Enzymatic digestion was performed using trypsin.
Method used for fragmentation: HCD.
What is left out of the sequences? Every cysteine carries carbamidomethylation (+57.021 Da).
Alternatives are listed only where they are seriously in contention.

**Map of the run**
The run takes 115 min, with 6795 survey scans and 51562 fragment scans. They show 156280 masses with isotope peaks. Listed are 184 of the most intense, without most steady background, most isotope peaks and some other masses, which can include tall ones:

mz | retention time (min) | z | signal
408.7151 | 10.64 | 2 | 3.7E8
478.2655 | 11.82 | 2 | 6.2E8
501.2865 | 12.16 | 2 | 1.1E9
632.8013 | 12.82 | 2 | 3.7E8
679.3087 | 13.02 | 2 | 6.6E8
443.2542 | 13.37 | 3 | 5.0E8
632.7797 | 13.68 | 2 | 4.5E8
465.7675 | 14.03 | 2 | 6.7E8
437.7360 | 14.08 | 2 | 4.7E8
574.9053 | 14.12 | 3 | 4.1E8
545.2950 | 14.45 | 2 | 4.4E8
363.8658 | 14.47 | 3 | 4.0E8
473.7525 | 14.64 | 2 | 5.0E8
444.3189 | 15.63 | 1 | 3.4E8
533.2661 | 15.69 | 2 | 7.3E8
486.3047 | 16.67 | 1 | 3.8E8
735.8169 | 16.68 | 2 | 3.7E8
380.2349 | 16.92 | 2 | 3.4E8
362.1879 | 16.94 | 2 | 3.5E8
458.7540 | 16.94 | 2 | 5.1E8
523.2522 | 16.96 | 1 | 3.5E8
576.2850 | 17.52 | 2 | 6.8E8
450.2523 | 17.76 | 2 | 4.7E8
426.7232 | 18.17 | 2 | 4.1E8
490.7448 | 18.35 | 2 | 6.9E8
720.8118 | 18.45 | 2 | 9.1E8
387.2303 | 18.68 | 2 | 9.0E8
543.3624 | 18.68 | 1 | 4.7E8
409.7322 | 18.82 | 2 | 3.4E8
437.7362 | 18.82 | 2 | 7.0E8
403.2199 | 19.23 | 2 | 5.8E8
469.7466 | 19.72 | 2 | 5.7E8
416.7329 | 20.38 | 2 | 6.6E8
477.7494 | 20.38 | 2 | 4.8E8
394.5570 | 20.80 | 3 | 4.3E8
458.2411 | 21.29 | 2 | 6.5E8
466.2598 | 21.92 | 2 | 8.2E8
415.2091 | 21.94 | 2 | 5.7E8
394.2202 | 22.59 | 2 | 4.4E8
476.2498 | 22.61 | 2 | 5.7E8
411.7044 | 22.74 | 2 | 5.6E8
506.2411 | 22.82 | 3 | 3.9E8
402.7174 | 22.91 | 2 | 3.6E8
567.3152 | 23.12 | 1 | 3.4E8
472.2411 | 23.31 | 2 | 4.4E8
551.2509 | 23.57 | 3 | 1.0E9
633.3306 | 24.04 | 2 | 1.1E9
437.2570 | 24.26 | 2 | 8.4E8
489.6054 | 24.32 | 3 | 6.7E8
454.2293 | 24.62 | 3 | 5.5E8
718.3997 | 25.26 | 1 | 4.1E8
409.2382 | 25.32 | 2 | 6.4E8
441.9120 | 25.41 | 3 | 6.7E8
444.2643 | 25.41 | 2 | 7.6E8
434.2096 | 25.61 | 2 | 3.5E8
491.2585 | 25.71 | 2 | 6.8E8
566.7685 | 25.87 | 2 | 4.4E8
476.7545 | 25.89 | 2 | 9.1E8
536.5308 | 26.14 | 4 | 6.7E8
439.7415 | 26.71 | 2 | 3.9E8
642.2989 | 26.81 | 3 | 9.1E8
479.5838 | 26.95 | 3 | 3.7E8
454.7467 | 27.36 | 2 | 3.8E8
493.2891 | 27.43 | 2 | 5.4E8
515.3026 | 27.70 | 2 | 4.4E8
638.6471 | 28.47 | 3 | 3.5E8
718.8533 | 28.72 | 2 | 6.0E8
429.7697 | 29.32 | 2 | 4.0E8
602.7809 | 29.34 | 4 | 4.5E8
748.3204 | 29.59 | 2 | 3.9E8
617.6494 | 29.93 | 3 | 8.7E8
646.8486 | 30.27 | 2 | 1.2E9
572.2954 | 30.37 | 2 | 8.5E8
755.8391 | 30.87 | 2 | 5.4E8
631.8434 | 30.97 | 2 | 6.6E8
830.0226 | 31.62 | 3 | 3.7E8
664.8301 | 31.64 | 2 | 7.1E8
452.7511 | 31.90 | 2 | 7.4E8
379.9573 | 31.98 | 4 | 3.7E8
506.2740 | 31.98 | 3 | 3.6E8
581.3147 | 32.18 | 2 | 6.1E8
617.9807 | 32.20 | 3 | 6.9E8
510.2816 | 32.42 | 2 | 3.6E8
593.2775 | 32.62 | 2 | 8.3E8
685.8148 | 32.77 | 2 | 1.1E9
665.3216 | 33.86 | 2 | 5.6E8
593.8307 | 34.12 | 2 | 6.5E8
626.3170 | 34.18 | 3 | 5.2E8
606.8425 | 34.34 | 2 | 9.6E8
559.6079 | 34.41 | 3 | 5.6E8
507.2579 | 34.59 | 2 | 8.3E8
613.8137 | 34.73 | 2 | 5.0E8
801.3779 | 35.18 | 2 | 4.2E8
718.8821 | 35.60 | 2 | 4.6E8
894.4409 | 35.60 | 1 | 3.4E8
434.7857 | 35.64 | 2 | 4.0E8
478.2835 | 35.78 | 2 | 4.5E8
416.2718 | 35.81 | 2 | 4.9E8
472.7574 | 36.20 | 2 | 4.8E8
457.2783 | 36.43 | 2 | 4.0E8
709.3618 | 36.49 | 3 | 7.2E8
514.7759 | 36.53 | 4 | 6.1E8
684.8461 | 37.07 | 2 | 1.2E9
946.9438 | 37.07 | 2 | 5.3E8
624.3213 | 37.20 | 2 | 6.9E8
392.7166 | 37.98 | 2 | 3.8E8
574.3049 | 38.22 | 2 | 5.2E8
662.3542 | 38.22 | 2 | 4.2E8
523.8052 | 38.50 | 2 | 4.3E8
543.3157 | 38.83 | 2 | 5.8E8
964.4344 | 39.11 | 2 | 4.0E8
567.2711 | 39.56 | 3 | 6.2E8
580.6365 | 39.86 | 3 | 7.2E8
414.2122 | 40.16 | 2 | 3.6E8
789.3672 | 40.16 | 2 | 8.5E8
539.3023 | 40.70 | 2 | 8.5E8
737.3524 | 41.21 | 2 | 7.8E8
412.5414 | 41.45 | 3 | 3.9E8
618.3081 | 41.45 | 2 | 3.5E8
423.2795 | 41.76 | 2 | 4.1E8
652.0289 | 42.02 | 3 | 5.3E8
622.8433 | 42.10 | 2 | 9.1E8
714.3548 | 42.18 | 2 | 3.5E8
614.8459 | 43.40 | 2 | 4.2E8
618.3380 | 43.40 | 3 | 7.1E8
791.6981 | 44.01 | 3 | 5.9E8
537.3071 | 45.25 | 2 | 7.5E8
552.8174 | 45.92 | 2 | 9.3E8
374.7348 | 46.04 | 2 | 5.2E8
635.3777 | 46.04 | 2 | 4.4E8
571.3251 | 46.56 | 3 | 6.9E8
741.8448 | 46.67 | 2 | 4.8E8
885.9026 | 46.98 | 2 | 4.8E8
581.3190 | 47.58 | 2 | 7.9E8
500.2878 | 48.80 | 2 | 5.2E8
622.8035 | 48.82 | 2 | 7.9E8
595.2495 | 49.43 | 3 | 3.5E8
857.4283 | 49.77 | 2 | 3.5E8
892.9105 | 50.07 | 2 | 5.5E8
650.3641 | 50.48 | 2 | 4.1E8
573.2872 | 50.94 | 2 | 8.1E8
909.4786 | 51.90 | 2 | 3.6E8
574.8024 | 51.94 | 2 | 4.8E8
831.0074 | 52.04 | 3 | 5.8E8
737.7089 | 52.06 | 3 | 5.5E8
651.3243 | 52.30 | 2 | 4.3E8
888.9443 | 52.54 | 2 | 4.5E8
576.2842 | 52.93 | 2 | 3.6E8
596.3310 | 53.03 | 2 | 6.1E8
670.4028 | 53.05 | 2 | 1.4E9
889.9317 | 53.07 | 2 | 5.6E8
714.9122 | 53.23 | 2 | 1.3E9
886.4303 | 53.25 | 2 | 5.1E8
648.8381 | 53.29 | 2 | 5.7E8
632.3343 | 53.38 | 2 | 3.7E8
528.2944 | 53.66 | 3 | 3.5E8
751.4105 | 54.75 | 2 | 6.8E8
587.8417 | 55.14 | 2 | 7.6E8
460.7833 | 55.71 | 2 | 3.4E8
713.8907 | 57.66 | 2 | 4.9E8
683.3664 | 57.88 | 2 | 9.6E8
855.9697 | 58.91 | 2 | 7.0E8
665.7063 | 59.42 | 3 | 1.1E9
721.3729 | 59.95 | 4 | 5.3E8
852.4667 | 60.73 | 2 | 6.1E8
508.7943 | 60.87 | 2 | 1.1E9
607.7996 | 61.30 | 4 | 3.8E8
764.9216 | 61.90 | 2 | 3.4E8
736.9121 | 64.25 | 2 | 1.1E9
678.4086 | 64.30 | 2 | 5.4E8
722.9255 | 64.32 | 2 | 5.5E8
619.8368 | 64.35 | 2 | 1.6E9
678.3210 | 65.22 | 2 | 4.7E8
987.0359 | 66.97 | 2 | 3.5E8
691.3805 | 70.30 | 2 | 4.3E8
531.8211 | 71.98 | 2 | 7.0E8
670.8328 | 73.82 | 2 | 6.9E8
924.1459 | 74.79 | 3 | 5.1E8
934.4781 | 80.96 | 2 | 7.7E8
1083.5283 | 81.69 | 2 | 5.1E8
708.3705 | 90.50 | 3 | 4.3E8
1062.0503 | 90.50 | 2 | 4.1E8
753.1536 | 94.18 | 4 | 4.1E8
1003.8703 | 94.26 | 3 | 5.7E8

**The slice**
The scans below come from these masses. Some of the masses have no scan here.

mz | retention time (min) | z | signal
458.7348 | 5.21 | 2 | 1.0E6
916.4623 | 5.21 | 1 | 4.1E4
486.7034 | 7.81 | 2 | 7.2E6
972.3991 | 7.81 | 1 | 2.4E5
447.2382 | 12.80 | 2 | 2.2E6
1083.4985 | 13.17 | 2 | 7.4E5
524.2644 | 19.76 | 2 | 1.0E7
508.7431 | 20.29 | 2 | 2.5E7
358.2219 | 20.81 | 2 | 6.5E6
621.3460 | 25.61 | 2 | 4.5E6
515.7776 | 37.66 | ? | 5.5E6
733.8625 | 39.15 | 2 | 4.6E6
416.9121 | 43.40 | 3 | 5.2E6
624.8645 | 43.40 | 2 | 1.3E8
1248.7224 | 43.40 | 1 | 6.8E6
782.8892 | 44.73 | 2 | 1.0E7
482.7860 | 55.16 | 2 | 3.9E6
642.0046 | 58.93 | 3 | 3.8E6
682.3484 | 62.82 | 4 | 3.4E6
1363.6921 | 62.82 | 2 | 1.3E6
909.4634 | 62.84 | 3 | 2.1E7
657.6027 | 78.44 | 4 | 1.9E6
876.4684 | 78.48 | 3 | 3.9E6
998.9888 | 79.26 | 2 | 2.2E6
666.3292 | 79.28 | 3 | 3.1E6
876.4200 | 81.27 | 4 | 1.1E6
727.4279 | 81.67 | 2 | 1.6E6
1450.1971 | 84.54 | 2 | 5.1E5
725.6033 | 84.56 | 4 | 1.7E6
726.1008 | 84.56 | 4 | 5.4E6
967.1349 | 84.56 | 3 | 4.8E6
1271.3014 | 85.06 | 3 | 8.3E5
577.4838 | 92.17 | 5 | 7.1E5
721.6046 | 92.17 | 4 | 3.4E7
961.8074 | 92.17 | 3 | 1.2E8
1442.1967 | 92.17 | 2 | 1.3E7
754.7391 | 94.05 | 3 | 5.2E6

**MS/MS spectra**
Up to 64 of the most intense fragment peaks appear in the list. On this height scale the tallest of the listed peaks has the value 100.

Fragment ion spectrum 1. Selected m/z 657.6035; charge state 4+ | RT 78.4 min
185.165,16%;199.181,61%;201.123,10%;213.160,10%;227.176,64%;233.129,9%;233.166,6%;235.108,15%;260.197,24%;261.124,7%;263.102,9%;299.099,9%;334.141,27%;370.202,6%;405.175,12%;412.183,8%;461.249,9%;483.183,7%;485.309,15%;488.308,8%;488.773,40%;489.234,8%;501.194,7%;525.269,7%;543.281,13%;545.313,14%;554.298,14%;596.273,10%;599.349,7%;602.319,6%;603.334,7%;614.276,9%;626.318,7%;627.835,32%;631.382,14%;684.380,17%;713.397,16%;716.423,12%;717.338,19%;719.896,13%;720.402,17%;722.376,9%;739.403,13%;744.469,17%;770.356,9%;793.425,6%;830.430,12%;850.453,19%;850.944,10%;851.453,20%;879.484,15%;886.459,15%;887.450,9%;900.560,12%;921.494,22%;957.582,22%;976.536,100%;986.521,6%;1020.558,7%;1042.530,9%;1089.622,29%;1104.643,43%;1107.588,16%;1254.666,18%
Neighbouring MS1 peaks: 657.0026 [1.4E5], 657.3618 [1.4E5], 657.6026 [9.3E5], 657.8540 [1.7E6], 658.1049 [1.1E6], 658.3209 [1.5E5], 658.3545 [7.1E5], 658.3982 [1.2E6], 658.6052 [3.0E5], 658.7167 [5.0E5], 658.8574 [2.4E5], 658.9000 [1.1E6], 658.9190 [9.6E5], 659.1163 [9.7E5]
Ion assignments: 260.197 y2, 485.309 y4, 599.349 y5, 713.397 y6, 850.453 y7, 921.494 y8, 461.249 y8++, 1020.558 y9, 1107.588 y10, 554.298 y10++, 1254.666 y11, 627.835 y11++, 684.380 y12++, 719.896 y13++, 793.425 y14++, 850.944 y15++, 886.459 y16++, 986.521 y18++, 227.176 b2, 543.281 b5, 1042.530 b10, 525.269 b5-H2O, 739.403 b7-H2O, 199.181 a2, 201.123 internal-SL, 235.108 internal-FS, 263.102 internal-DF, 334.141 internal-ADF, 405.175 internal-ADFA, 720.402 y13++ isotope, 851.453 y15++ isotope
Rank 1: ILDNSLTVADFAIFSVAHNNPQLK, 99%
Another precursor seems to contribute: LILPYLDLDIK, 2+, precursor 658.40. Ions: 488.308 y4, 603.334 y5, 716.423 y6, 879.484 y7, 976.536 y8, 1089.622 y9

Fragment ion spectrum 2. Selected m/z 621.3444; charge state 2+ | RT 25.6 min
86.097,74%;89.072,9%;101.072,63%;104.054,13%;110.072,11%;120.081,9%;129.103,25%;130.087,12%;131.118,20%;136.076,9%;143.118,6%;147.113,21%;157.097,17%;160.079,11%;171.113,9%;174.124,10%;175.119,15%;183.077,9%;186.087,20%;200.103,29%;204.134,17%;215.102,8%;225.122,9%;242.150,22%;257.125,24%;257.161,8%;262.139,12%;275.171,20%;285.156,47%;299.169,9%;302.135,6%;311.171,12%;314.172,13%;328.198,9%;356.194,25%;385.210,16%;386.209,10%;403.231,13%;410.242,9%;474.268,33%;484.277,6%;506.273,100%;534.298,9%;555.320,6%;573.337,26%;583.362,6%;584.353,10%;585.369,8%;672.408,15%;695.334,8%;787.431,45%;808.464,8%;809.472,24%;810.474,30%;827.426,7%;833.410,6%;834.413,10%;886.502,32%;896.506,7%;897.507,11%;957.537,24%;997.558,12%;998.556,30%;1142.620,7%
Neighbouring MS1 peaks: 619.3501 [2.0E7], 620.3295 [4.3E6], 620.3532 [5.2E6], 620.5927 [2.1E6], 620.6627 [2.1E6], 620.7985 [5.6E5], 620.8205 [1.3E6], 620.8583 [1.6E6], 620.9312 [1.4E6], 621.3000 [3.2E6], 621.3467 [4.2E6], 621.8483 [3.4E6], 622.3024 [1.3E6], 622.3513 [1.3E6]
Ion assignments: 147.113 y1, 204.134 y2, 275.171 y3, 403.231 y4, 474.268 y5, 573.337 y6, 672.408 y7, 787.431 y8, 886.502 y9, 957.537 y10, 1142.620 y12, 157.097 b2, 285.156 b3, 356.194 b4, 130.087 y1-NH3, 385.210 y8-H2O++, 534.298 y11-H2O++, 129.103 a2, 257.161 a3, 328.198 a4, 257.125 internal-GQA, 299.169 internal-QAV, 314.172 internal-VDV, 101.072 imm(Q)
Rank 1: VGQAVDVVAQAGK, 99%

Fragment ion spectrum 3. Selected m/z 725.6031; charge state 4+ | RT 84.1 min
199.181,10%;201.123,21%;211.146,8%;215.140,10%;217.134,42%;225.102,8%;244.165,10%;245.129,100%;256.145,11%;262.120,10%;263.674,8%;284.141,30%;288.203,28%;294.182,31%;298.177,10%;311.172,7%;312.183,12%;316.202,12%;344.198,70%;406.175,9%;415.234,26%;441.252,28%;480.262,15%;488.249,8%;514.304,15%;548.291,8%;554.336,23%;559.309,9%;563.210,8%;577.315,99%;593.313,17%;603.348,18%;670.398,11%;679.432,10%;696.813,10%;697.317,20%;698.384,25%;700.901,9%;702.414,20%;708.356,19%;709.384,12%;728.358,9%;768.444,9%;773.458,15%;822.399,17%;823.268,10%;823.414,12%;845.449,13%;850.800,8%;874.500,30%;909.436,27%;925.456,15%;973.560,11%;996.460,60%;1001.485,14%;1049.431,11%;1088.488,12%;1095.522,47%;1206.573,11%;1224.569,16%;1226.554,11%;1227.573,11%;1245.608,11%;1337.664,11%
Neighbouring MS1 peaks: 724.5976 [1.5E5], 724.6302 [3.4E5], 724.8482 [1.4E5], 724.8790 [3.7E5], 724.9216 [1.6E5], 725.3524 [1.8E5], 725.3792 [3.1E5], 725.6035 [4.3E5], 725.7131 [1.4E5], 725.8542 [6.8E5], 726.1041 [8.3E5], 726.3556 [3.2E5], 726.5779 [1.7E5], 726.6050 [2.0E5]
Ion assignments: 294.182 y2, 480.262 y3, 577.315 y4, 708.356 y5, 822.399 y6, 909.436 y7, 996.460 y8, 1095.522 y9, 1224.569 y10, 1337.664 y11, 1088.488 y19++, 415.234 b4, 514.304 b5, 1206.573 y10-H2O, 298.177 internal-PIS, 344.198 internal-VPF, 406.175 internal-SGFN, 441.252 internal-PFVP, 554.336 internal-PFVPI
Rank 1: AVPFVPISGFNGDNM(ox)LEVSSNMPWFK, 99%

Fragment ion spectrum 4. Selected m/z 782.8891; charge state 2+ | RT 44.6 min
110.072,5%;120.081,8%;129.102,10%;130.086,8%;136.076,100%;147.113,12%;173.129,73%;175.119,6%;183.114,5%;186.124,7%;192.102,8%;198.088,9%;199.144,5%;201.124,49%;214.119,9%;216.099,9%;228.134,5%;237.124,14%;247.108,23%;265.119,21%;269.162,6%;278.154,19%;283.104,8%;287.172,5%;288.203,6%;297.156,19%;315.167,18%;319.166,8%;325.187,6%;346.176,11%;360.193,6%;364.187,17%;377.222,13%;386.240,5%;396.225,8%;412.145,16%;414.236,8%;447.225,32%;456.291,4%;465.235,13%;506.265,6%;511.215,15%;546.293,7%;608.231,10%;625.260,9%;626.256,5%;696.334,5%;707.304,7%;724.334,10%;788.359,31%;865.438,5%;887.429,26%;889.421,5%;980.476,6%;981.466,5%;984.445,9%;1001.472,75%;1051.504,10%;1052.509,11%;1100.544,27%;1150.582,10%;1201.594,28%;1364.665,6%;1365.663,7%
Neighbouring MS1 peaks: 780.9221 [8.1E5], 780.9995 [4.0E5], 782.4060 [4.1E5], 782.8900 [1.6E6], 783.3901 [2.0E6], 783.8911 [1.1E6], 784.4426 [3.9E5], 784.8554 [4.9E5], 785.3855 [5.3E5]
Ion assignments: 147.113 y1, 278.154 y2, 377.222 y3, 506.265 y4, 788.359 y7, 887.429 y8, 1001.472 y9, 1100.544 y10, 1201.594 y11, 1364.665 y12, 201.124 b2, 364.187 b3, 465.235 b4, 129.102 y1-H2O, 130.086 y1-NH3, 360.193 y3-NH3, 984.445 y9-NH3, 183.114 b2-H2O, 346.176 b3-H2O, 447.225 b4-H2O, 546.293 b5-H2O, 173.129 a2, 186.124 internal-VN-CO, 214.119 internal-VN, 237.124 internal-YT-CO, 247.108 internal-YT-H2O, 265.119 internal-YT, 283.104 internal-NGQ(-nh3), 297.156 internal-TVN-H2O, 315.167 internal-TVN, 412.145 internal-NGQ(-nh3)E, 414.236 internal-TVNV, 136.076 imm(Y), 1365.663 y12 isotope
Rank 1: SLYTVNVNGQ(-nh3)EVMK, 45%; or SLYTVNVN(-nh3)GQEVMK, 25%

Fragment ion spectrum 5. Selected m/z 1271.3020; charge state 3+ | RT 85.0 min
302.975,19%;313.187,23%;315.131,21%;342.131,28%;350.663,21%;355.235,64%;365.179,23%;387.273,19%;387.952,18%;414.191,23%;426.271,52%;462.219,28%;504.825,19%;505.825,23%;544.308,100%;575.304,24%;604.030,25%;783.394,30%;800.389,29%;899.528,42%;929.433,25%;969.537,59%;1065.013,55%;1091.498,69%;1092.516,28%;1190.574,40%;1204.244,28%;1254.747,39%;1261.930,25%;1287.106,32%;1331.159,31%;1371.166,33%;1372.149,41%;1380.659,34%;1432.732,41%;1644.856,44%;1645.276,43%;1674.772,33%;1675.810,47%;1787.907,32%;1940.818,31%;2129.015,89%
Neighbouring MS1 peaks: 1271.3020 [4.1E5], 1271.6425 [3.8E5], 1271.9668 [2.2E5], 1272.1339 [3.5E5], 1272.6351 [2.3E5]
Ion assignments: 462.219 y4, 575.304 y5, 1091.498 y9, 1190.574 y10, 1787.907 y16, 2129.015 y19, 1065.013 y19++, 1287.106 y23++, 355.235 b3, 426.271 b4, 800.389 y14-H2O++, 313.187 internal-QLA, 315.131 internal-GGEA, 342.131 internal-PED
Rank 1: LQLAVGGEAVNSVDDLTPEDLGWAGLVYEHSLGEEK as its M+1 isotope, 85%

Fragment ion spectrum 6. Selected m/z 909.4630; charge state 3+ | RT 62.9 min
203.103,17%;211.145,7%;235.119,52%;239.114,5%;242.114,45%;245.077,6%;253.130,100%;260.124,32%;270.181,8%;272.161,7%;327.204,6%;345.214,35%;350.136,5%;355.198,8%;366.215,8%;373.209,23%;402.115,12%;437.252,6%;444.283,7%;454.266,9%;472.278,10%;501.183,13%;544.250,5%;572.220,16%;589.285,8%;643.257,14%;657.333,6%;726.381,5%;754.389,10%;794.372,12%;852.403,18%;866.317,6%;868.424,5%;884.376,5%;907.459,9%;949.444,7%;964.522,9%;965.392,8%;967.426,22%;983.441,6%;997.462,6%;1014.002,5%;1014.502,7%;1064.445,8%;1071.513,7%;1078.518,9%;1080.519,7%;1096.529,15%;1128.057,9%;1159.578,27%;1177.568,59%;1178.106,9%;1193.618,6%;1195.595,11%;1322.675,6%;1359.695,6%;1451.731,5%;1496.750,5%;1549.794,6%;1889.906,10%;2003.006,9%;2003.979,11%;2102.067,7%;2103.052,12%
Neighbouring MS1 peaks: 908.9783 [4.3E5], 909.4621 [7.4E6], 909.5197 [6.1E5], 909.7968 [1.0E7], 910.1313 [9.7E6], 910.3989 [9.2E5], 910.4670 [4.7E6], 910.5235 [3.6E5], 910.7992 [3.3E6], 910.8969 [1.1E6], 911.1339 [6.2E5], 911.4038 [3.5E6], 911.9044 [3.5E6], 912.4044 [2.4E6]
Ion assignments: 253.130 y2, 366.215 y3, 437.252 y4, 657.333 y6, 949.444 y8, 1159.578 y10, 1359.695 y12, 1496.750 y13, 1014.002 y19++, 1071.513 y20++, 1128.057 y21++, 203.103 b2, 260.124 b3, 373.209 b4, 472.278 b5, 235.119 y2-H2O, 242.114 b3-H2O, 355.198 b4-H2O, 454.266 b5-H2O, 1549.794 b16-H2O, 345.214 a4, 444.283 a5, 211.145 internal-PI, 239.114 internal-TH, 270.181 internal-GIV, 272.161 internal-TGI, 350.136 internal-YEG, 1014.502 y19++ isotope
Rank 1: TTGIVLDTGDGVTHTVPIYEGYALPH, 99%

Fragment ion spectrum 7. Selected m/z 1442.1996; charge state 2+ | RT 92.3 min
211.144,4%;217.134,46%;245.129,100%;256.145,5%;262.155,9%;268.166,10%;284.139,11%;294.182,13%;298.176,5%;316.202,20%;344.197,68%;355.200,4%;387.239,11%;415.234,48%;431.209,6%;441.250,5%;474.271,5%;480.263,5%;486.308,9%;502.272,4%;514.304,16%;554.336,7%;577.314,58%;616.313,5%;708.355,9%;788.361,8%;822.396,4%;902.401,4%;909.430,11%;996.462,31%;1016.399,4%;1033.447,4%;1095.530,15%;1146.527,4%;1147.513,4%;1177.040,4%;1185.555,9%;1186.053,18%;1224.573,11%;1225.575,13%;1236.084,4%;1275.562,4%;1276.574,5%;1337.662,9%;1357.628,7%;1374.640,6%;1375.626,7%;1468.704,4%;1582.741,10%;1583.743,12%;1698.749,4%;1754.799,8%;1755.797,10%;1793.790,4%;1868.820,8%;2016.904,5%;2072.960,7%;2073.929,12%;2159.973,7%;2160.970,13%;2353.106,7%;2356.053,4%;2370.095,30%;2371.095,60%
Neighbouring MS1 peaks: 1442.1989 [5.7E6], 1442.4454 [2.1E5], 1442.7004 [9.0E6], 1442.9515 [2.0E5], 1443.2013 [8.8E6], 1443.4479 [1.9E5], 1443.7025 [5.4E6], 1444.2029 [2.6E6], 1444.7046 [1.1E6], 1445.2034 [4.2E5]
Relative to scan 3, this peptide measures about 16.00 Da lighter. The peaks in common include scan 3's y4, y5, y6, y7, y8, y9, y10 and y11.
Ion assignments: 294.182 y2, 480.263 y3, 577.314 y4, 708.355 y5, 822.396 y6, 909.430 y7, 996.462 y8, 1095.530 y9, 1224.573 y10, 1337.662 y11, 1468.704 y12, 1582.741 y13, 1754.799 y15, 1868.820 y16, 2159.973 y19, 2370.095 y21, 1185.555 y21++, 268.166 b3, 415.234 b4, 514.304 b5, 1177.040 y21-NH3++, 387.239 a4, 486.308 a5, 298.176 internal-PIS, 344.197 internal-VPF, 355.200 internal-PISG, 431.209 internal-PWF, 441.250 internal-PFVP, 554.336 internal-PFVPI, 616.313 internal-PISGFN, 1186.053 y21++ isotope, 1225.575 y10 isotope, 1583.743 y13 isotope, 1755.797 y15 isotope, 2160.970 y19 isotope, 2371.095 y21 isotope
Rank 1: AVPFVPISGFNGDNMLEVSSNMPWFK, 99%

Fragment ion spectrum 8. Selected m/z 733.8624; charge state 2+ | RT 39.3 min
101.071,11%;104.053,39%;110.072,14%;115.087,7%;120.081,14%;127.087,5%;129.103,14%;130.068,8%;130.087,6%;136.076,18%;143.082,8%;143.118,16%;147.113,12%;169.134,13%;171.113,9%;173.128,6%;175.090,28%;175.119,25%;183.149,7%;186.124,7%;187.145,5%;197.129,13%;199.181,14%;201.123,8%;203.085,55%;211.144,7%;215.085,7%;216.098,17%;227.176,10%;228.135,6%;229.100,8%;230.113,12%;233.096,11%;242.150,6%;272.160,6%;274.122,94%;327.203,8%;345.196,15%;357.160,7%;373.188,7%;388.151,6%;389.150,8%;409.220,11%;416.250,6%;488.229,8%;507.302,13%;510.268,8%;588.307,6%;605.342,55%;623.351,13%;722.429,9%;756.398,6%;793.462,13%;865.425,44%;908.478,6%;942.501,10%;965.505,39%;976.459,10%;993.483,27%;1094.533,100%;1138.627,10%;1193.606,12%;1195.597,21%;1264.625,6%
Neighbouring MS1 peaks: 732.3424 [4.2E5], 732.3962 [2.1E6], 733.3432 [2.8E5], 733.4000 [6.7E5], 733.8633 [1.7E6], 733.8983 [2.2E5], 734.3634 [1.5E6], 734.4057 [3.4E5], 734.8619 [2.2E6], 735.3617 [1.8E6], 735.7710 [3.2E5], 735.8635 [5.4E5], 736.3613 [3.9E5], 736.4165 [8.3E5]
Ion assignments: 175.119 y1, 409.220 y3, 605.342 y5, 865.425 y7, 993.483 y8, 1094.533 y9, 1193.606 y10, 203.085 b2, 274.122 b3, 373.188 b4, 976.459 y8-NH3, 175.090 a2, 345.196 a4, 115.087 internal-AA-CO, 143.082 internal-AA, 143.118 internal-AV-CO, 169.134 internal-PV-CO, 171.113 internal-AV, 173.128 internal-VT-CO, 197.129 internal-PV, 201.123 internal-VT, 230.113 internal-TQ, 242.150 internal-AAV, 272.160 internal-AVT, 389.150 internal-QME, 101.071 imm(Q), 104.053 imm(M), 136.076 imm(Y)
Rank 1: MAAVTQMEPVYAR, 99%

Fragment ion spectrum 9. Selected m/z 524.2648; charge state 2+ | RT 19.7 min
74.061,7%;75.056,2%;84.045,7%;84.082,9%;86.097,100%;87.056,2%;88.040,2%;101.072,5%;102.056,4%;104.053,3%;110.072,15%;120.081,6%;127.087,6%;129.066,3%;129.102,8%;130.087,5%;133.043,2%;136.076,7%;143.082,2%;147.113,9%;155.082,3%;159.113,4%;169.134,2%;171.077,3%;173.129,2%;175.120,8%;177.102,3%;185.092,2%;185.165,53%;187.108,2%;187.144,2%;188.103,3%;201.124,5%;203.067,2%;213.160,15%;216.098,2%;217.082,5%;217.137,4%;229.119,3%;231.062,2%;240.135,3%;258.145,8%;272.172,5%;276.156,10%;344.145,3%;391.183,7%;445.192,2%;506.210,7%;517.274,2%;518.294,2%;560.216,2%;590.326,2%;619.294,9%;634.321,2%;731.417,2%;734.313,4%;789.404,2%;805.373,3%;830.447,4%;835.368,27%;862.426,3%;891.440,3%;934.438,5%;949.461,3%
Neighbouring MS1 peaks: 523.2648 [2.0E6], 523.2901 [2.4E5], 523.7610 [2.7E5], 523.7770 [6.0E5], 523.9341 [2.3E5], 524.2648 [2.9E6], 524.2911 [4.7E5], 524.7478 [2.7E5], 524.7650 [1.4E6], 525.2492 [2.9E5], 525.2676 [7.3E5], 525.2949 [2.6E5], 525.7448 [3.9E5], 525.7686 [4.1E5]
Ion assignments: 147.113 y1, 276.156 y2, 391.183 y3, 506.210 y4, 619.294 y5, 835.368 y7, 934.438 y8, 213.160 b2, 129.102 y1-H2O, 130.087 y1-NH3, 258.145 y2-H2O, 185.165 a2, 173.129 internal-VT-CO, 201.124 internal-VT, 203.067 internal-DD-CO, 217.082 internal-TD, 229.119 internal-DI, 231.062 internal-DD, 344.145 internal-DID, 445.192 internal-TDID, 74.061 imm(T), 84.045 imm(E-H2O), 84.082 imm(K-NH3), 86.097 imm(L/I), 88.040 imm(D), 102.056 imm(E)
Rank 1: IVTDIDDEK, 99%

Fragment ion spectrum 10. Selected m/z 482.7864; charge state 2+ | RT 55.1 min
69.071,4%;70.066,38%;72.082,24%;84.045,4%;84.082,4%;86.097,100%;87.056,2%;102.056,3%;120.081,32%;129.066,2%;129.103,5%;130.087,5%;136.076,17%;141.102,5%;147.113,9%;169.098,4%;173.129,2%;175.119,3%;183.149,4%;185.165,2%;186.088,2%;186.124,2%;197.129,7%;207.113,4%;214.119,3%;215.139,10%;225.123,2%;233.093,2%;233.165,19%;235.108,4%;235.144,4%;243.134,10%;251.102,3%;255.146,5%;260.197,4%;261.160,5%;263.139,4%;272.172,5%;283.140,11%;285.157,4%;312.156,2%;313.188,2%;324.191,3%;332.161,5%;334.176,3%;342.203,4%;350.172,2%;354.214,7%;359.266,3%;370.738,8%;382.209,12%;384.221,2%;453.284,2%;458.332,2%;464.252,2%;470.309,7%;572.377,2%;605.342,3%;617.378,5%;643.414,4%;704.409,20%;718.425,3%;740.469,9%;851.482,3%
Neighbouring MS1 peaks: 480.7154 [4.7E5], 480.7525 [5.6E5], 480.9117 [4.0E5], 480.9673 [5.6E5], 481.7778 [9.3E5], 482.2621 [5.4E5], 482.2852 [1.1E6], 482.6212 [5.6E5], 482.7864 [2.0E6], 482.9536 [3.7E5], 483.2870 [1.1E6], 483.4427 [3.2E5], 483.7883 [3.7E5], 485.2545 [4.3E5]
Ion assignments: 175.119 y1, 272.172 y2, 470.309 y4, 617.378 y5, 704.409 y6, 851.482 y7, 261.160 b2, 255.146 y2-NH3, 354.214 y3-NH3, 453.284 y4-NH3, 233.165 a2, 197.129 internal-VP, 207.113 internal-FS-CO, 235.108 internal-FS, 334.176 internal-SFV, 70.066 imm(P), 72.082 imm(V), 86.097 imm(L/I), 120.081 imm(F)
Rank 1: LFSFVVPR, 90%

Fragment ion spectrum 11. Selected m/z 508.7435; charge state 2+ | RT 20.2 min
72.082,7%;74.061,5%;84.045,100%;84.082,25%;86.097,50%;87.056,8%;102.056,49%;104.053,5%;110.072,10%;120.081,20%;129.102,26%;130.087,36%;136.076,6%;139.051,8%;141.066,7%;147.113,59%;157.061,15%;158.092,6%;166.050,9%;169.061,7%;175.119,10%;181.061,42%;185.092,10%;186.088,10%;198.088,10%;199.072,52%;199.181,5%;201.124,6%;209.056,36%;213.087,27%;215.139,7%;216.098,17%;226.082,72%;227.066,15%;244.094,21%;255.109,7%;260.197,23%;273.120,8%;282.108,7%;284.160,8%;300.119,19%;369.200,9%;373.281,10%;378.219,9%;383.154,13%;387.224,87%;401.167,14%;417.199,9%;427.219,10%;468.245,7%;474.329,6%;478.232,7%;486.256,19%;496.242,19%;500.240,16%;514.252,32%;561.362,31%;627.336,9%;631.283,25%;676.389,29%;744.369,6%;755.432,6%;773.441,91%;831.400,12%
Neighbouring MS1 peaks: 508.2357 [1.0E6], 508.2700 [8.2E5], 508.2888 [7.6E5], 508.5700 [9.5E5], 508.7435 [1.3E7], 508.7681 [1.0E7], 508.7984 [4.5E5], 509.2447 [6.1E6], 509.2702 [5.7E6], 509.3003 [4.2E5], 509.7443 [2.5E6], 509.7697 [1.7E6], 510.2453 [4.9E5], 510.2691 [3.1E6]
Ion assignments: 175.119 y1, 369.200 y3, 500.240 y4, 631.283 y5, 744.369 y6, 831.400 y7, 186.088 b2, 273.120 b3, 169.061 b2-NH3, 255.109 b3-H2O, 158.092 a2, 86.097 imm(L/I), 87.056 imm(N), 104.053 imm(M), 110.072 imm(H)
Rank 1: ANSLMMHGR, 90%

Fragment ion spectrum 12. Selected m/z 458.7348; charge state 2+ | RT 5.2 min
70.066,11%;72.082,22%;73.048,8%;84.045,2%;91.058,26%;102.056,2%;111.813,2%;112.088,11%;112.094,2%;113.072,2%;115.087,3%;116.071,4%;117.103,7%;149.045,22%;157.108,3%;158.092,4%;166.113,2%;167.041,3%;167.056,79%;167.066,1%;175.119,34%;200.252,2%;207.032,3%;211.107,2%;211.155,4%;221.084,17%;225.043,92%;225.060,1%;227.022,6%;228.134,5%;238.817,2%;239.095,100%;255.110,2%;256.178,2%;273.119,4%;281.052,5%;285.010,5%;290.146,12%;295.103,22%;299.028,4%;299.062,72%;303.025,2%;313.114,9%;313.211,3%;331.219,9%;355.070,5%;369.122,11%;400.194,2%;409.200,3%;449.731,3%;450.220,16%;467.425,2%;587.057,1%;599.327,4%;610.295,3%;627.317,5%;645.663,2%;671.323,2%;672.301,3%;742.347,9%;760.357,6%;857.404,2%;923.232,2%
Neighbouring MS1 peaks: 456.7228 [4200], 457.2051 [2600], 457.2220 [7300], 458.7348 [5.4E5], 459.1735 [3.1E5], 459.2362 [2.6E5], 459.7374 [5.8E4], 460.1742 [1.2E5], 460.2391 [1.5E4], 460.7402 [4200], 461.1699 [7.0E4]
Ion assignments: 175.119 y1, 290.146 y2, 760.357 y6, 256.178 b2, 627.317 b5, 742.347 b6, 157.108 y1-H2O, 158.092 y1-NH3, 273.119 y2-NH3, 610.295 b5-NH3, 599.327 a5, 449.731 parent-H2O++, 450.220 parent-NH3++, 72.082 imm(V), 84.045 imm(E-H2O), 102.056 imm(E), 112.088 imm(R-NH3)
Rank 1: RVQNEDR, 85%

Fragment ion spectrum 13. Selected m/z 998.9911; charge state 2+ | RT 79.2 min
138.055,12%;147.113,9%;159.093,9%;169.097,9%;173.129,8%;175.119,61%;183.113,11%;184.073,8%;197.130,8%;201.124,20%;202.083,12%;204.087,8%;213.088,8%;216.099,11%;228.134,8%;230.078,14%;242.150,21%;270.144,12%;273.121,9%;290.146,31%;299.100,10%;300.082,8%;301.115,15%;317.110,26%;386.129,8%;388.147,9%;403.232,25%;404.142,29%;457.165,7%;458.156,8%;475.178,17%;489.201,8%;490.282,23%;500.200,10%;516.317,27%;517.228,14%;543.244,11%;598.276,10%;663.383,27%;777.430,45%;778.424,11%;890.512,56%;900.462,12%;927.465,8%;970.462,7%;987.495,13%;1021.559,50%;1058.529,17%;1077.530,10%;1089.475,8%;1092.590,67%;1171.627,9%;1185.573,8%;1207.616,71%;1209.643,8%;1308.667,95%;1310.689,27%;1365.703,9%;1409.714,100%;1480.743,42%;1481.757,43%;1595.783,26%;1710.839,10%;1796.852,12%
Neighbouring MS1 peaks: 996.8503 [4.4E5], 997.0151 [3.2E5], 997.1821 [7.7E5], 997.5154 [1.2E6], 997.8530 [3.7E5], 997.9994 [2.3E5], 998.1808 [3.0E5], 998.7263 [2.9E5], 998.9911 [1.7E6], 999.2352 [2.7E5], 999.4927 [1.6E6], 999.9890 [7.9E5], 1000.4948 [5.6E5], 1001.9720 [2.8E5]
Ion assignments: 175.119 y1, 290.146 y2, 403.232 y3, 516.317 y4, 663.383 y5, 777.430 y6, 890.512 y7, 1021.559 y8, 1092.590 y9, 1207.616 y10, 1308.667 y11, 1409.714 y12, 1480.743 y13, 1595.783 y14, 1796.852 y16, 201.124 b2, 517.228 b5, 273.121 y2-NH3, 183.113 b2-H2O, 270.144 b3-H2O, 500.200 b5-NH3, 173.129 a2, 184.073 internal-SN-H2O, 202.083 internal-SN, 228.134 internal-LN, 230.078 internal-ND, 299.100 internal-SND-H2O, 301.115 internal-NDA, 317.110 internal-SND, 388.147 internal-SNDA, 404.142 internal-SSND, 1481.757 y13 isotope
Rank 1: ISSNDATTDAMLNFLIDR, 99%

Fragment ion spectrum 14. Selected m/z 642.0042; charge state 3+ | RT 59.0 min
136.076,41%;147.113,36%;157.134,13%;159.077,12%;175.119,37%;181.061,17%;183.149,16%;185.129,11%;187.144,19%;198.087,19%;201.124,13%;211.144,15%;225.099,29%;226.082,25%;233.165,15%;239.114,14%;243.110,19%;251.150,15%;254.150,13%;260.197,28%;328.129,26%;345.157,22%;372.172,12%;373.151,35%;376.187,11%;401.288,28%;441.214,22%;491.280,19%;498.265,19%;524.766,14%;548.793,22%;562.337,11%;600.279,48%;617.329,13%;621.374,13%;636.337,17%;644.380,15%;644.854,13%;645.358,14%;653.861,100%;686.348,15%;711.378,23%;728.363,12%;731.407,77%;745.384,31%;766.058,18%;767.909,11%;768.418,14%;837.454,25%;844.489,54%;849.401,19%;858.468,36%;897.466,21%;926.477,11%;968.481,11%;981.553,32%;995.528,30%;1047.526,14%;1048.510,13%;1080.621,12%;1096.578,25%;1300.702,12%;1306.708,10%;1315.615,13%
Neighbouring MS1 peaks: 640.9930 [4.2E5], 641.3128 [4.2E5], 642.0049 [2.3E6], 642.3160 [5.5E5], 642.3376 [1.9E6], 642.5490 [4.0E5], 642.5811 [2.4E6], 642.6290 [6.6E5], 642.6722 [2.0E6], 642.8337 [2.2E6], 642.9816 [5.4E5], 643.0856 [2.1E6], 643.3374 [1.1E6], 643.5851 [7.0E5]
Ion assignments: 147.113 y1, 260.197 y2, 617.329 y5, 745.384 y6, 858.468 y7, 995.528 y8, 498.265 y8++, 1096.578 y9, 548.793 y9++, 1306.708 y11, 653.861 y11++, 711.378 y12++, 767.909 y13++, 243.110 b2, 728.363 y6-NH3, 644.854 y11-H2O++, 225.099 b2-H2O, 226.082 b2-NH3, 372.172 b3-H2O, 373.151 b3-NH3, 600.279 b5-H2O, 1048.510 b9-H2O, 524.766 b9-H2O++, 183.149 internal-PL-CO, 211.144 internal-PL, 239.114 internal-TH, 251.150 internal-HL, 376.187 internal-FLD, 562.337 internal-PLTHL, 645.358 y11-H2O++ isotope
Rank 1: QNFLDPLTHLQNNELK, 99%

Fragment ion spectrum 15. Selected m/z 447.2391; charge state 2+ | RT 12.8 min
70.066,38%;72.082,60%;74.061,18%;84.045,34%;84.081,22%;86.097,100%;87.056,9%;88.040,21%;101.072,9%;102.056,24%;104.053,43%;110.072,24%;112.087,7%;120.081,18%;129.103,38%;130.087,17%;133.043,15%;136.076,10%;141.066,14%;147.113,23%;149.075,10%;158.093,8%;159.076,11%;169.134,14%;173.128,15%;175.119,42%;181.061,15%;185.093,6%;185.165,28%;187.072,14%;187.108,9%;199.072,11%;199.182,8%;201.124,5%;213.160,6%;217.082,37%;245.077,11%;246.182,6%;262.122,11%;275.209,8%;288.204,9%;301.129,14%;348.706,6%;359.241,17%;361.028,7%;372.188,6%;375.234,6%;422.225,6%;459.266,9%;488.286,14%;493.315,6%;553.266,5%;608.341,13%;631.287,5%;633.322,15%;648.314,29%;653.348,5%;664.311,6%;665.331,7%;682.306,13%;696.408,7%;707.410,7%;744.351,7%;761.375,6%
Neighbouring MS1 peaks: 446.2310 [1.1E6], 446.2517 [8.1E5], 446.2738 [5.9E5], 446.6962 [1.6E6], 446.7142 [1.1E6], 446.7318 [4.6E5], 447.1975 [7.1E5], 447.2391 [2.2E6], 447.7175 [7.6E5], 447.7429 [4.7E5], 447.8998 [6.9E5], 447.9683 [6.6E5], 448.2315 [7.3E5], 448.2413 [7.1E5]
Ion assignments: 147.113 y1, 275.209 y2, 493.315 y4, 608.341 y5, 707.410 y6, 187.072 b2, 129.103 y1-H2O, 130.087 y1-NH3, 159.076 a2, 72.082 imm(V), 84.081 imm(K-NH3), 88.040 imm(D), 120.081 imm(F)
Rank 1: ADVDAFKK, 99%

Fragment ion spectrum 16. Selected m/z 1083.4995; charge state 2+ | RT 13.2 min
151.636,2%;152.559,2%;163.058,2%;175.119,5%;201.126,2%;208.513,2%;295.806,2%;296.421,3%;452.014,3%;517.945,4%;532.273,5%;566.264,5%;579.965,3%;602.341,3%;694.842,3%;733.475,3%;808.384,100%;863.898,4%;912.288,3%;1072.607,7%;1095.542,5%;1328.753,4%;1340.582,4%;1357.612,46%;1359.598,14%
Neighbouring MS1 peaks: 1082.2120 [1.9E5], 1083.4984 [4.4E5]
Ion assignments: no assignments
Rank 1: unidentified

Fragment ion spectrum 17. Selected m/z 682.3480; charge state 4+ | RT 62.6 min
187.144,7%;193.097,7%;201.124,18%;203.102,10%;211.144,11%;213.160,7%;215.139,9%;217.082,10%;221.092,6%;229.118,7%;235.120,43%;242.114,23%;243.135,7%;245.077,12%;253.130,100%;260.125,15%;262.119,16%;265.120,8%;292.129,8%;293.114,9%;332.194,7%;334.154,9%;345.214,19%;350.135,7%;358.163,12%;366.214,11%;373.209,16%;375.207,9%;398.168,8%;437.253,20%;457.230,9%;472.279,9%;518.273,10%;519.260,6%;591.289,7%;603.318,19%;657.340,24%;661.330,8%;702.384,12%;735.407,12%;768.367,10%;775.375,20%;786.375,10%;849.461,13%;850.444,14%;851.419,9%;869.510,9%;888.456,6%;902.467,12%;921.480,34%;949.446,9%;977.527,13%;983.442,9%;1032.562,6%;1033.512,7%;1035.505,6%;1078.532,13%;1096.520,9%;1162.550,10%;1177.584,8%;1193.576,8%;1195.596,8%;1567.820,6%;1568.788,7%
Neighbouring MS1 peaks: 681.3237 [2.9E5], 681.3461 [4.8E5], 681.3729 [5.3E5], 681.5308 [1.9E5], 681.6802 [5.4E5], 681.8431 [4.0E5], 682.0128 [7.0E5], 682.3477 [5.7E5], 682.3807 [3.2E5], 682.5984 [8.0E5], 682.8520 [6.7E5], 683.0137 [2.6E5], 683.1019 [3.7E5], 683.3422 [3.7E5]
Same neutral mass as scan 6, in a different charge state and at about the same time. Recurring here: scan 6's b3, b4, b5, y2, y3, y4, y6 and y8.
Ion assignments: 253.130 y2, 366.214 y3, 437.253 y4, 657.340 y6, 786.375 y7, 949.446 y8, 1177.584 y22++, 203.102 b2, 260.125 b3, 373.209 b4, 472.279 b5, 1567.820 b16, 235.120 y2-H2O, 768.367 y7-H2O, 242.114 b3-H2O, 345.214 a4, 292.129 internal-GYA, 350.135 internal-YEG
Rank 1: TTGIVLDTGDGVTHTVPIYEGYALPH, 90%

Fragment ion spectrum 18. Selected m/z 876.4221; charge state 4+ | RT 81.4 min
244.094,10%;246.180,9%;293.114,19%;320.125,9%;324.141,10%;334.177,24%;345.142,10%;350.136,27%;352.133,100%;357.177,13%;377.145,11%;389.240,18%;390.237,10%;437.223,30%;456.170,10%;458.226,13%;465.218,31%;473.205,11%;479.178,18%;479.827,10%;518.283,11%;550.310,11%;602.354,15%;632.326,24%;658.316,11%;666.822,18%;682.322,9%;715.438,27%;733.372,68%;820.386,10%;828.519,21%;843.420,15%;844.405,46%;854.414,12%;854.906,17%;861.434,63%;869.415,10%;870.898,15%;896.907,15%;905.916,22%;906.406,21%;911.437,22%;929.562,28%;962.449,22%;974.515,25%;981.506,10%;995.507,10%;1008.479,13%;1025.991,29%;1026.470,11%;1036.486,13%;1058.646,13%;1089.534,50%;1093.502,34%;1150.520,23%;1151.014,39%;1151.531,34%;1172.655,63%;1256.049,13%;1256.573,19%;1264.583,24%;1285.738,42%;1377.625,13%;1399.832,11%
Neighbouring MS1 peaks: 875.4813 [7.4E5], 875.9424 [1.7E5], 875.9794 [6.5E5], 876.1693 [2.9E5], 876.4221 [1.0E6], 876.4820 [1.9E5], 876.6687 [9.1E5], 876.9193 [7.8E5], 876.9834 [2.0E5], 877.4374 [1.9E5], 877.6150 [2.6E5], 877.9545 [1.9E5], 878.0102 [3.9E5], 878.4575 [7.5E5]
Ion assignments: 389.240 y3, 518.283 y4, 632.326 y5, 733.372 y6, 861.434 y7, 974.515 y8, 1089.534 y9, 350.136 b3, 479.178 b4, 905.916 b15++, 962.449 b16++, 1093.502 b18++, 1150.520 b19++, 1264.583 b21++, 843.420 y7-H2O, 844.405 y7-NH3, 896.907 b15-H2O++, 1256.049 b21-NH3++, 345.142 internal-TNE, 357.177 internal-DIQ, 377.145 internal-FDN, 458.226 internal-DIQT, 1151.014 b19++ isotope
Rank 1: DAYEPEWPDREHLTAIFDNLDIQTNELEK as its M+1 isotope, 90%

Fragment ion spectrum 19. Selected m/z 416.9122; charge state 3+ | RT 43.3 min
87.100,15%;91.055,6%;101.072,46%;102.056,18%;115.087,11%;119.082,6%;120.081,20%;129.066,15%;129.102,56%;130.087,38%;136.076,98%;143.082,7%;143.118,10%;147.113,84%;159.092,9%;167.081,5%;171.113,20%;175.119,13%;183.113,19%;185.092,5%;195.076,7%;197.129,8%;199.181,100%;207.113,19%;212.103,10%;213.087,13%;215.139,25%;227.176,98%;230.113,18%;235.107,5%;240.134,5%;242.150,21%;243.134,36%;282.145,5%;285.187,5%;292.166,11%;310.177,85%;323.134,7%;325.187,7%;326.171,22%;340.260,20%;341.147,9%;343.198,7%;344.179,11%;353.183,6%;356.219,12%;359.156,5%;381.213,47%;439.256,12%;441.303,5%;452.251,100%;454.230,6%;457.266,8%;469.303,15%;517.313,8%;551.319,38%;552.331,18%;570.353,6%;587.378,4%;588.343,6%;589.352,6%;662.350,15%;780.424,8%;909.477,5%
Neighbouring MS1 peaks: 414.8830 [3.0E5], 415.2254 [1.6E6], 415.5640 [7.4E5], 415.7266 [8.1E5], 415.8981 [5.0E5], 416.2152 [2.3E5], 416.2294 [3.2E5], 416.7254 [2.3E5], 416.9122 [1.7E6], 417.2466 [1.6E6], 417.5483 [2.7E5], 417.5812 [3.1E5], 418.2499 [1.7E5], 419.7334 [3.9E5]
Ion assignments: 147.113 y1, 310.177 y2, 381.213 y3, 452.251 y4, 551.319 y5, 780.424 y7, 909.477 y8, 227.176 b2, 340.260 b3, 469.303 b4, 570.353 b5, 129.102 y1-H2O, 130.087 y1-NH3, 292.166 y2-H2O, 662.350 y6-NH3, 199.181 a2, 115.087 internal-AA-CO, 143.082 internal-AA, 143.118 internal-VA-CO, 171.113 internal-VA, 207.113 internal-AY-CO, 212.103 internal-TQ-H2O, 215.139 internal-IE-CO, 230.113 internal-TQ, 235.107 internal-AY, 242.150 internal-VAA, 243.134 internal-IE, 326.171 internal-IET-H2O, 341.147 internal-ETQ-H2O, 344.179 internal-IET, 356.219 internal-LIE, 359.156 internal-ETQ, 457.266 internal-LIET, 101.072 imm(Q), 102.056 imm(E), 136.076 imm(Y)
Rank 1: LLIETQVAAYK, 99%

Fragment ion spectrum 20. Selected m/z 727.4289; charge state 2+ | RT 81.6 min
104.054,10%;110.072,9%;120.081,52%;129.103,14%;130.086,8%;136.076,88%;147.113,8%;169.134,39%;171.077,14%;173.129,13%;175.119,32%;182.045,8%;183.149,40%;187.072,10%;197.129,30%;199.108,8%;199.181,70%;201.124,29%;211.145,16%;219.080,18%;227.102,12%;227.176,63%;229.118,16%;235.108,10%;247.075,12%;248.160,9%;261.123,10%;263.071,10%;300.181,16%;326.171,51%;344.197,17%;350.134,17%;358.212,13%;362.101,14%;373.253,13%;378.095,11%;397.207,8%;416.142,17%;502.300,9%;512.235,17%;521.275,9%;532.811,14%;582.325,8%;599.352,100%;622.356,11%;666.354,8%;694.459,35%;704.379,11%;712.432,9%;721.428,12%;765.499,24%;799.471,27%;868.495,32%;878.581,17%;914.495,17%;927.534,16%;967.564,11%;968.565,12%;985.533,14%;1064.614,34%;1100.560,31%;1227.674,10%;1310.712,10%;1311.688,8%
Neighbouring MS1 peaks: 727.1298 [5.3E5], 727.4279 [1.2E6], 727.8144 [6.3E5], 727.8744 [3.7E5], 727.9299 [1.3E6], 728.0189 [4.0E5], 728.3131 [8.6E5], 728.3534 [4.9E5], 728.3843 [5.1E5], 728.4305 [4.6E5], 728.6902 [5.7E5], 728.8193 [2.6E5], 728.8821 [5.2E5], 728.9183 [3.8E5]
Ion assignments: 147.113 y1, 248.160 y2, 622.356 y5, 721.428 y6, 868.495 y7, 967.564 y8, 1064.614 y9, 532.811 y9++, 1227.674 y10, 227.176 b2, 129.103 y1-H2O, 130.086 y1-NH3, 199.181 a2, 344.197 internal-PVF, 704.379 internal-PVFVNF, 120.081 imm(F), 136.076 imm(Y), 968.565 y8 isotope
Rank 1: ILYPVFVNFLTK, 99%

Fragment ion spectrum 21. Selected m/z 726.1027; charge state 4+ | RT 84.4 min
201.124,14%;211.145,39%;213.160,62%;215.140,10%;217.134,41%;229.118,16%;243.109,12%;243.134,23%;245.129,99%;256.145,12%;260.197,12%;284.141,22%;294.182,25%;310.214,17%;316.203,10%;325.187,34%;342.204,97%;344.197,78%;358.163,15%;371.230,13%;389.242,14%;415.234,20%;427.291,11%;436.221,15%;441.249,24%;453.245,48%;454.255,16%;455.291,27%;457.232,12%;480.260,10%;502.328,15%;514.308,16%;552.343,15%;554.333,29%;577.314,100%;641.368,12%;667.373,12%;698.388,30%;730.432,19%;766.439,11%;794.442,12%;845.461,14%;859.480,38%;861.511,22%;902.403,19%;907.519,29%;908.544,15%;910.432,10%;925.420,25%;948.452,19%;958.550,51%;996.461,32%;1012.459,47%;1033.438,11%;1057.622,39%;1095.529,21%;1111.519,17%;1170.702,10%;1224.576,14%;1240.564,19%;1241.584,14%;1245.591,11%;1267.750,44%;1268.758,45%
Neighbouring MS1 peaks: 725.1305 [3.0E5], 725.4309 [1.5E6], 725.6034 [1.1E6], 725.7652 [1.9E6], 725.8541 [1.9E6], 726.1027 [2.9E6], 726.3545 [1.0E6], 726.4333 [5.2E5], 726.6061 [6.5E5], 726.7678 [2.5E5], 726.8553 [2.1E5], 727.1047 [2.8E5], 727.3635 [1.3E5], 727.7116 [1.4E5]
Ion assignments: 294.182 y2, 480.260 y3, 577.314 y4, 925.420 y7, 1012.459 y8, 1111.519 y9, 1240.564 y10, 415.234 b4, 514.308 b5, 948.452 y8-CH4SO
Rank 1: AVPFVPISGFNGDNMLEVSSNM(ox)PWFK as its M+2 isotope, 55%; or AVPFVPISGFN(deam)GDNMLEVSSNM(ox)PWFK as its M+1 isotope, 25%; or AVPFVPISGFNGDN(deam)MLEVSSNM(ox)PWFK as its M+1 isotope, 5%

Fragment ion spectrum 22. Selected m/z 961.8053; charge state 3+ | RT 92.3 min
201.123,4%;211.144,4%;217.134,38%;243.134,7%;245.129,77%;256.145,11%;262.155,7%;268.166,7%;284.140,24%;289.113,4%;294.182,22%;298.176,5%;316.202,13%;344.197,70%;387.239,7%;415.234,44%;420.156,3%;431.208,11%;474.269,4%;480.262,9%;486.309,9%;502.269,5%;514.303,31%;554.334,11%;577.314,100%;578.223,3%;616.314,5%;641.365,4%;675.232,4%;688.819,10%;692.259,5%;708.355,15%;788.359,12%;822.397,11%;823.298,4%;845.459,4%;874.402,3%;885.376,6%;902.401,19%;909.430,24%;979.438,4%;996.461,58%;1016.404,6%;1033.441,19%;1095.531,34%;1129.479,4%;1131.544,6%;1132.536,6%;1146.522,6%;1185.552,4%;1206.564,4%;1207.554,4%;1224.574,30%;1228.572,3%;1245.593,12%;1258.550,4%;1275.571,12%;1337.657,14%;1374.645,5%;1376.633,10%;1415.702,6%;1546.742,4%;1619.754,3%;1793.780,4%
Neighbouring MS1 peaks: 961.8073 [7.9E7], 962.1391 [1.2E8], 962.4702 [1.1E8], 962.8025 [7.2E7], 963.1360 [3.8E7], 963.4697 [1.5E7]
The same neutral mass as scan 7, at another charge and at about the same time. The peaks in common include scan 7's y5, y6, y7, y8, y9, y10, y11 and y21++.
Ion assignments: 294.182 y2, 480.262 y3, 577.314 y4, 708.355 y5, 822.397 y6, 909.430 y7, 996.461 y8, 1095.531 y9, 1224.574 y10, 1337.657 y11, 1185.552 y21++, 268.166 b3, 415.234 b4, 514.303 b5, 1415.702 b14, 1546.742 b15, 979.438 y8-NH3, 1206.564 y10-H2O, 1207.554 y10-NH3, 387.239 a4, 486.309 a5, 201.123 internal-IS, 211.144 internal-PI, 217.134 internal-PF-CO, 243.134 internal-LE, 245.129 internal-PF, 256.145 internal-PW-CO, 284.140 internal-PW, 289.113 internal-SSN, 298.176 internal-PIS, 344.197 internal-VPF, 420.156 internal-SSNM, 431.208 internal-PWF, 502.269 internal-PISGF, 554.334 internal-PFVPI, 616.314 internal-PISGFN, 641.365 internal-PFVPIS
Rank 1: AVPFVPISGFNGDNMLEVSSNMPWFK, 99%

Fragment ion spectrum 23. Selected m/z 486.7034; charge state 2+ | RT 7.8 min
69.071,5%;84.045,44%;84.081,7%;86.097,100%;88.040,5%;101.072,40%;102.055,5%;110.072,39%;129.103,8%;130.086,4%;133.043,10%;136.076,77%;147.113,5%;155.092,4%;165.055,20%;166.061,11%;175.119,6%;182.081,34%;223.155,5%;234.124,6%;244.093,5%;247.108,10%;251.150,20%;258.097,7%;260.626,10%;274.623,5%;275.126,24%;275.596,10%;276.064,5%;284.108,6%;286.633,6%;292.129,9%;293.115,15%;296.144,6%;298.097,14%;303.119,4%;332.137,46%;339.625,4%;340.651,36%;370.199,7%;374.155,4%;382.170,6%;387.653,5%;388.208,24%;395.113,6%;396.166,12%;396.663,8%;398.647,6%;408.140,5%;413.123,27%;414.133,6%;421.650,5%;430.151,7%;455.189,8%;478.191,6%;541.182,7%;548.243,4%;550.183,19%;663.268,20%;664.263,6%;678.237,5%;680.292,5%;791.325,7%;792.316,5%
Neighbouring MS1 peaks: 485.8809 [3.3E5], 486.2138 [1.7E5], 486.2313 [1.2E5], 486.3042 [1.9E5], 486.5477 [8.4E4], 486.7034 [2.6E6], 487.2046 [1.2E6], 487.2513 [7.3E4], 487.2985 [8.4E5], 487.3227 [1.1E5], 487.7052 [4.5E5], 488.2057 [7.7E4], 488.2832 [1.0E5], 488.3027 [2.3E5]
Ion assignments: 182.081 y1, 251.150 b2, 388.208 b3, 548.243 b4, 274.623 b4++, 663.268 b5, 332.137 b5++, 791.325 b6, 396.166 b6++, 292.129 y2-H2O, 293.115 y2-NH3, 408.140 y3-NH3, 421.650 y6-NH3++, 370.199 b3-H2O, 387.653 b6-NH3++, 223.155 a2, 478.191 parent-NH3++, 244.093 internal-DQ, 275.126 internal-HH, 276.064 internal-CD, 298.097 internal-HC, 413.123 internal-HCD, 541.182 internal-HCDQ, 550.183 internal-HHCD, 84.045 imm(Q-NH3), 86.097 imm(L/I), 88.040 imm(D), 101.072 imm(Q), 110.072 imm(H), 133.043 imm(C(cam)), 136.076 imm(Y)
Rank 1: IHHCDQY, 95%

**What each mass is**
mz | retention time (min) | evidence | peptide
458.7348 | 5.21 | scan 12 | RVQNEDR
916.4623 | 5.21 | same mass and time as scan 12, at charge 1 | RVQNEDR
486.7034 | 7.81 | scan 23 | IHHCDQY
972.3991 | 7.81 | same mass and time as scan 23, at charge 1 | IHHCDQY
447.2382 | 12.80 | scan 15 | ADVDAFKK
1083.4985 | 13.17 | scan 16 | no label
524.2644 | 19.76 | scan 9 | IVTDIDDEK
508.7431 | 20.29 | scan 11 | ANSLMMHGR
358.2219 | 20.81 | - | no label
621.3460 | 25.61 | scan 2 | VGQAVDVVAQAGK
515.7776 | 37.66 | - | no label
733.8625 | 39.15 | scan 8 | MAAVTQMEPVYAR
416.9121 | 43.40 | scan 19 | LLIETQVAAYK
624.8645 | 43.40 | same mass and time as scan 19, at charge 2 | LLIETQVAAYK
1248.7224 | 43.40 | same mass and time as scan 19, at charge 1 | LLIETQVAAYK
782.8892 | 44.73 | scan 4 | SLYTVNVNGQ(-nh3)EVMK (only a guess)
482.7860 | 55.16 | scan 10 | LFSFVVPR
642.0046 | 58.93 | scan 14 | QNFLDPLTHLQNNELK
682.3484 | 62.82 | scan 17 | TTGIVLDTGDGVTHTVPIYEGYALPH
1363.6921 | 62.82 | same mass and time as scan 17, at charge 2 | TTGIVLDTGDGVTHTVPIYEGYALPH
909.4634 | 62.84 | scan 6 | TTGIVLDTGDGVTHTVPIYEGYALPH
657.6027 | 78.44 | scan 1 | ILDNSLTVADFAIFSVAHNNPQLK
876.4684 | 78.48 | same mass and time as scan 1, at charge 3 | ILDNSLTVADFAIFSVAHNNPQLK
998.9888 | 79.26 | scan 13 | ISSNDATTDAMLNFLIDR
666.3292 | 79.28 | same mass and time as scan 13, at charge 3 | ISSNDATTDAMLNFLIDR
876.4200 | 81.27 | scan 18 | DAYEPEWPDREHLTAIFDNLDIQTNELEK as its M+1 isotope
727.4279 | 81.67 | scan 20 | ILYPVFVNFLTK
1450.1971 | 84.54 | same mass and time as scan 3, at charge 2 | AVPFVPISGFNGDNM(ox)LEVSSNMPWFK
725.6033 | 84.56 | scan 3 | AVPFVPISGFNGDNM(ox)LEVSSNMPWFK
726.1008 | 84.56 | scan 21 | AVPFVPISGFNGDNMLEVSSNM(ox)PWFK as its M+2 isotope (uncertain)
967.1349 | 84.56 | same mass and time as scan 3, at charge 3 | AVPFVPISGFNGDNM(ox)LEVSSNMPWFK
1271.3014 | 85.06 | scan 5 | LQLAVGGEAVNSVDDLTPEDLGWAGLVYEHSLGEEK as its M+1 isotope
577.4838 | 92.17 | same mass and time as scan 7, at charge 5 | AVPFVPISGFNGDNMLEVSSNMPWFK
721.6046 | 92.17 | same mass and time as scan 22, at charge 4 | AVPFVPISGFNGDNMLEVSSNMPWFK
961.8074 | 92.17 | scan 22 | AVPFVPISGFNGDNMLEVSSNMPWFK
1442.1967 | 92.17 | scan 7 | AVPFVPISGFNGDNMLEVSSNMPWFK
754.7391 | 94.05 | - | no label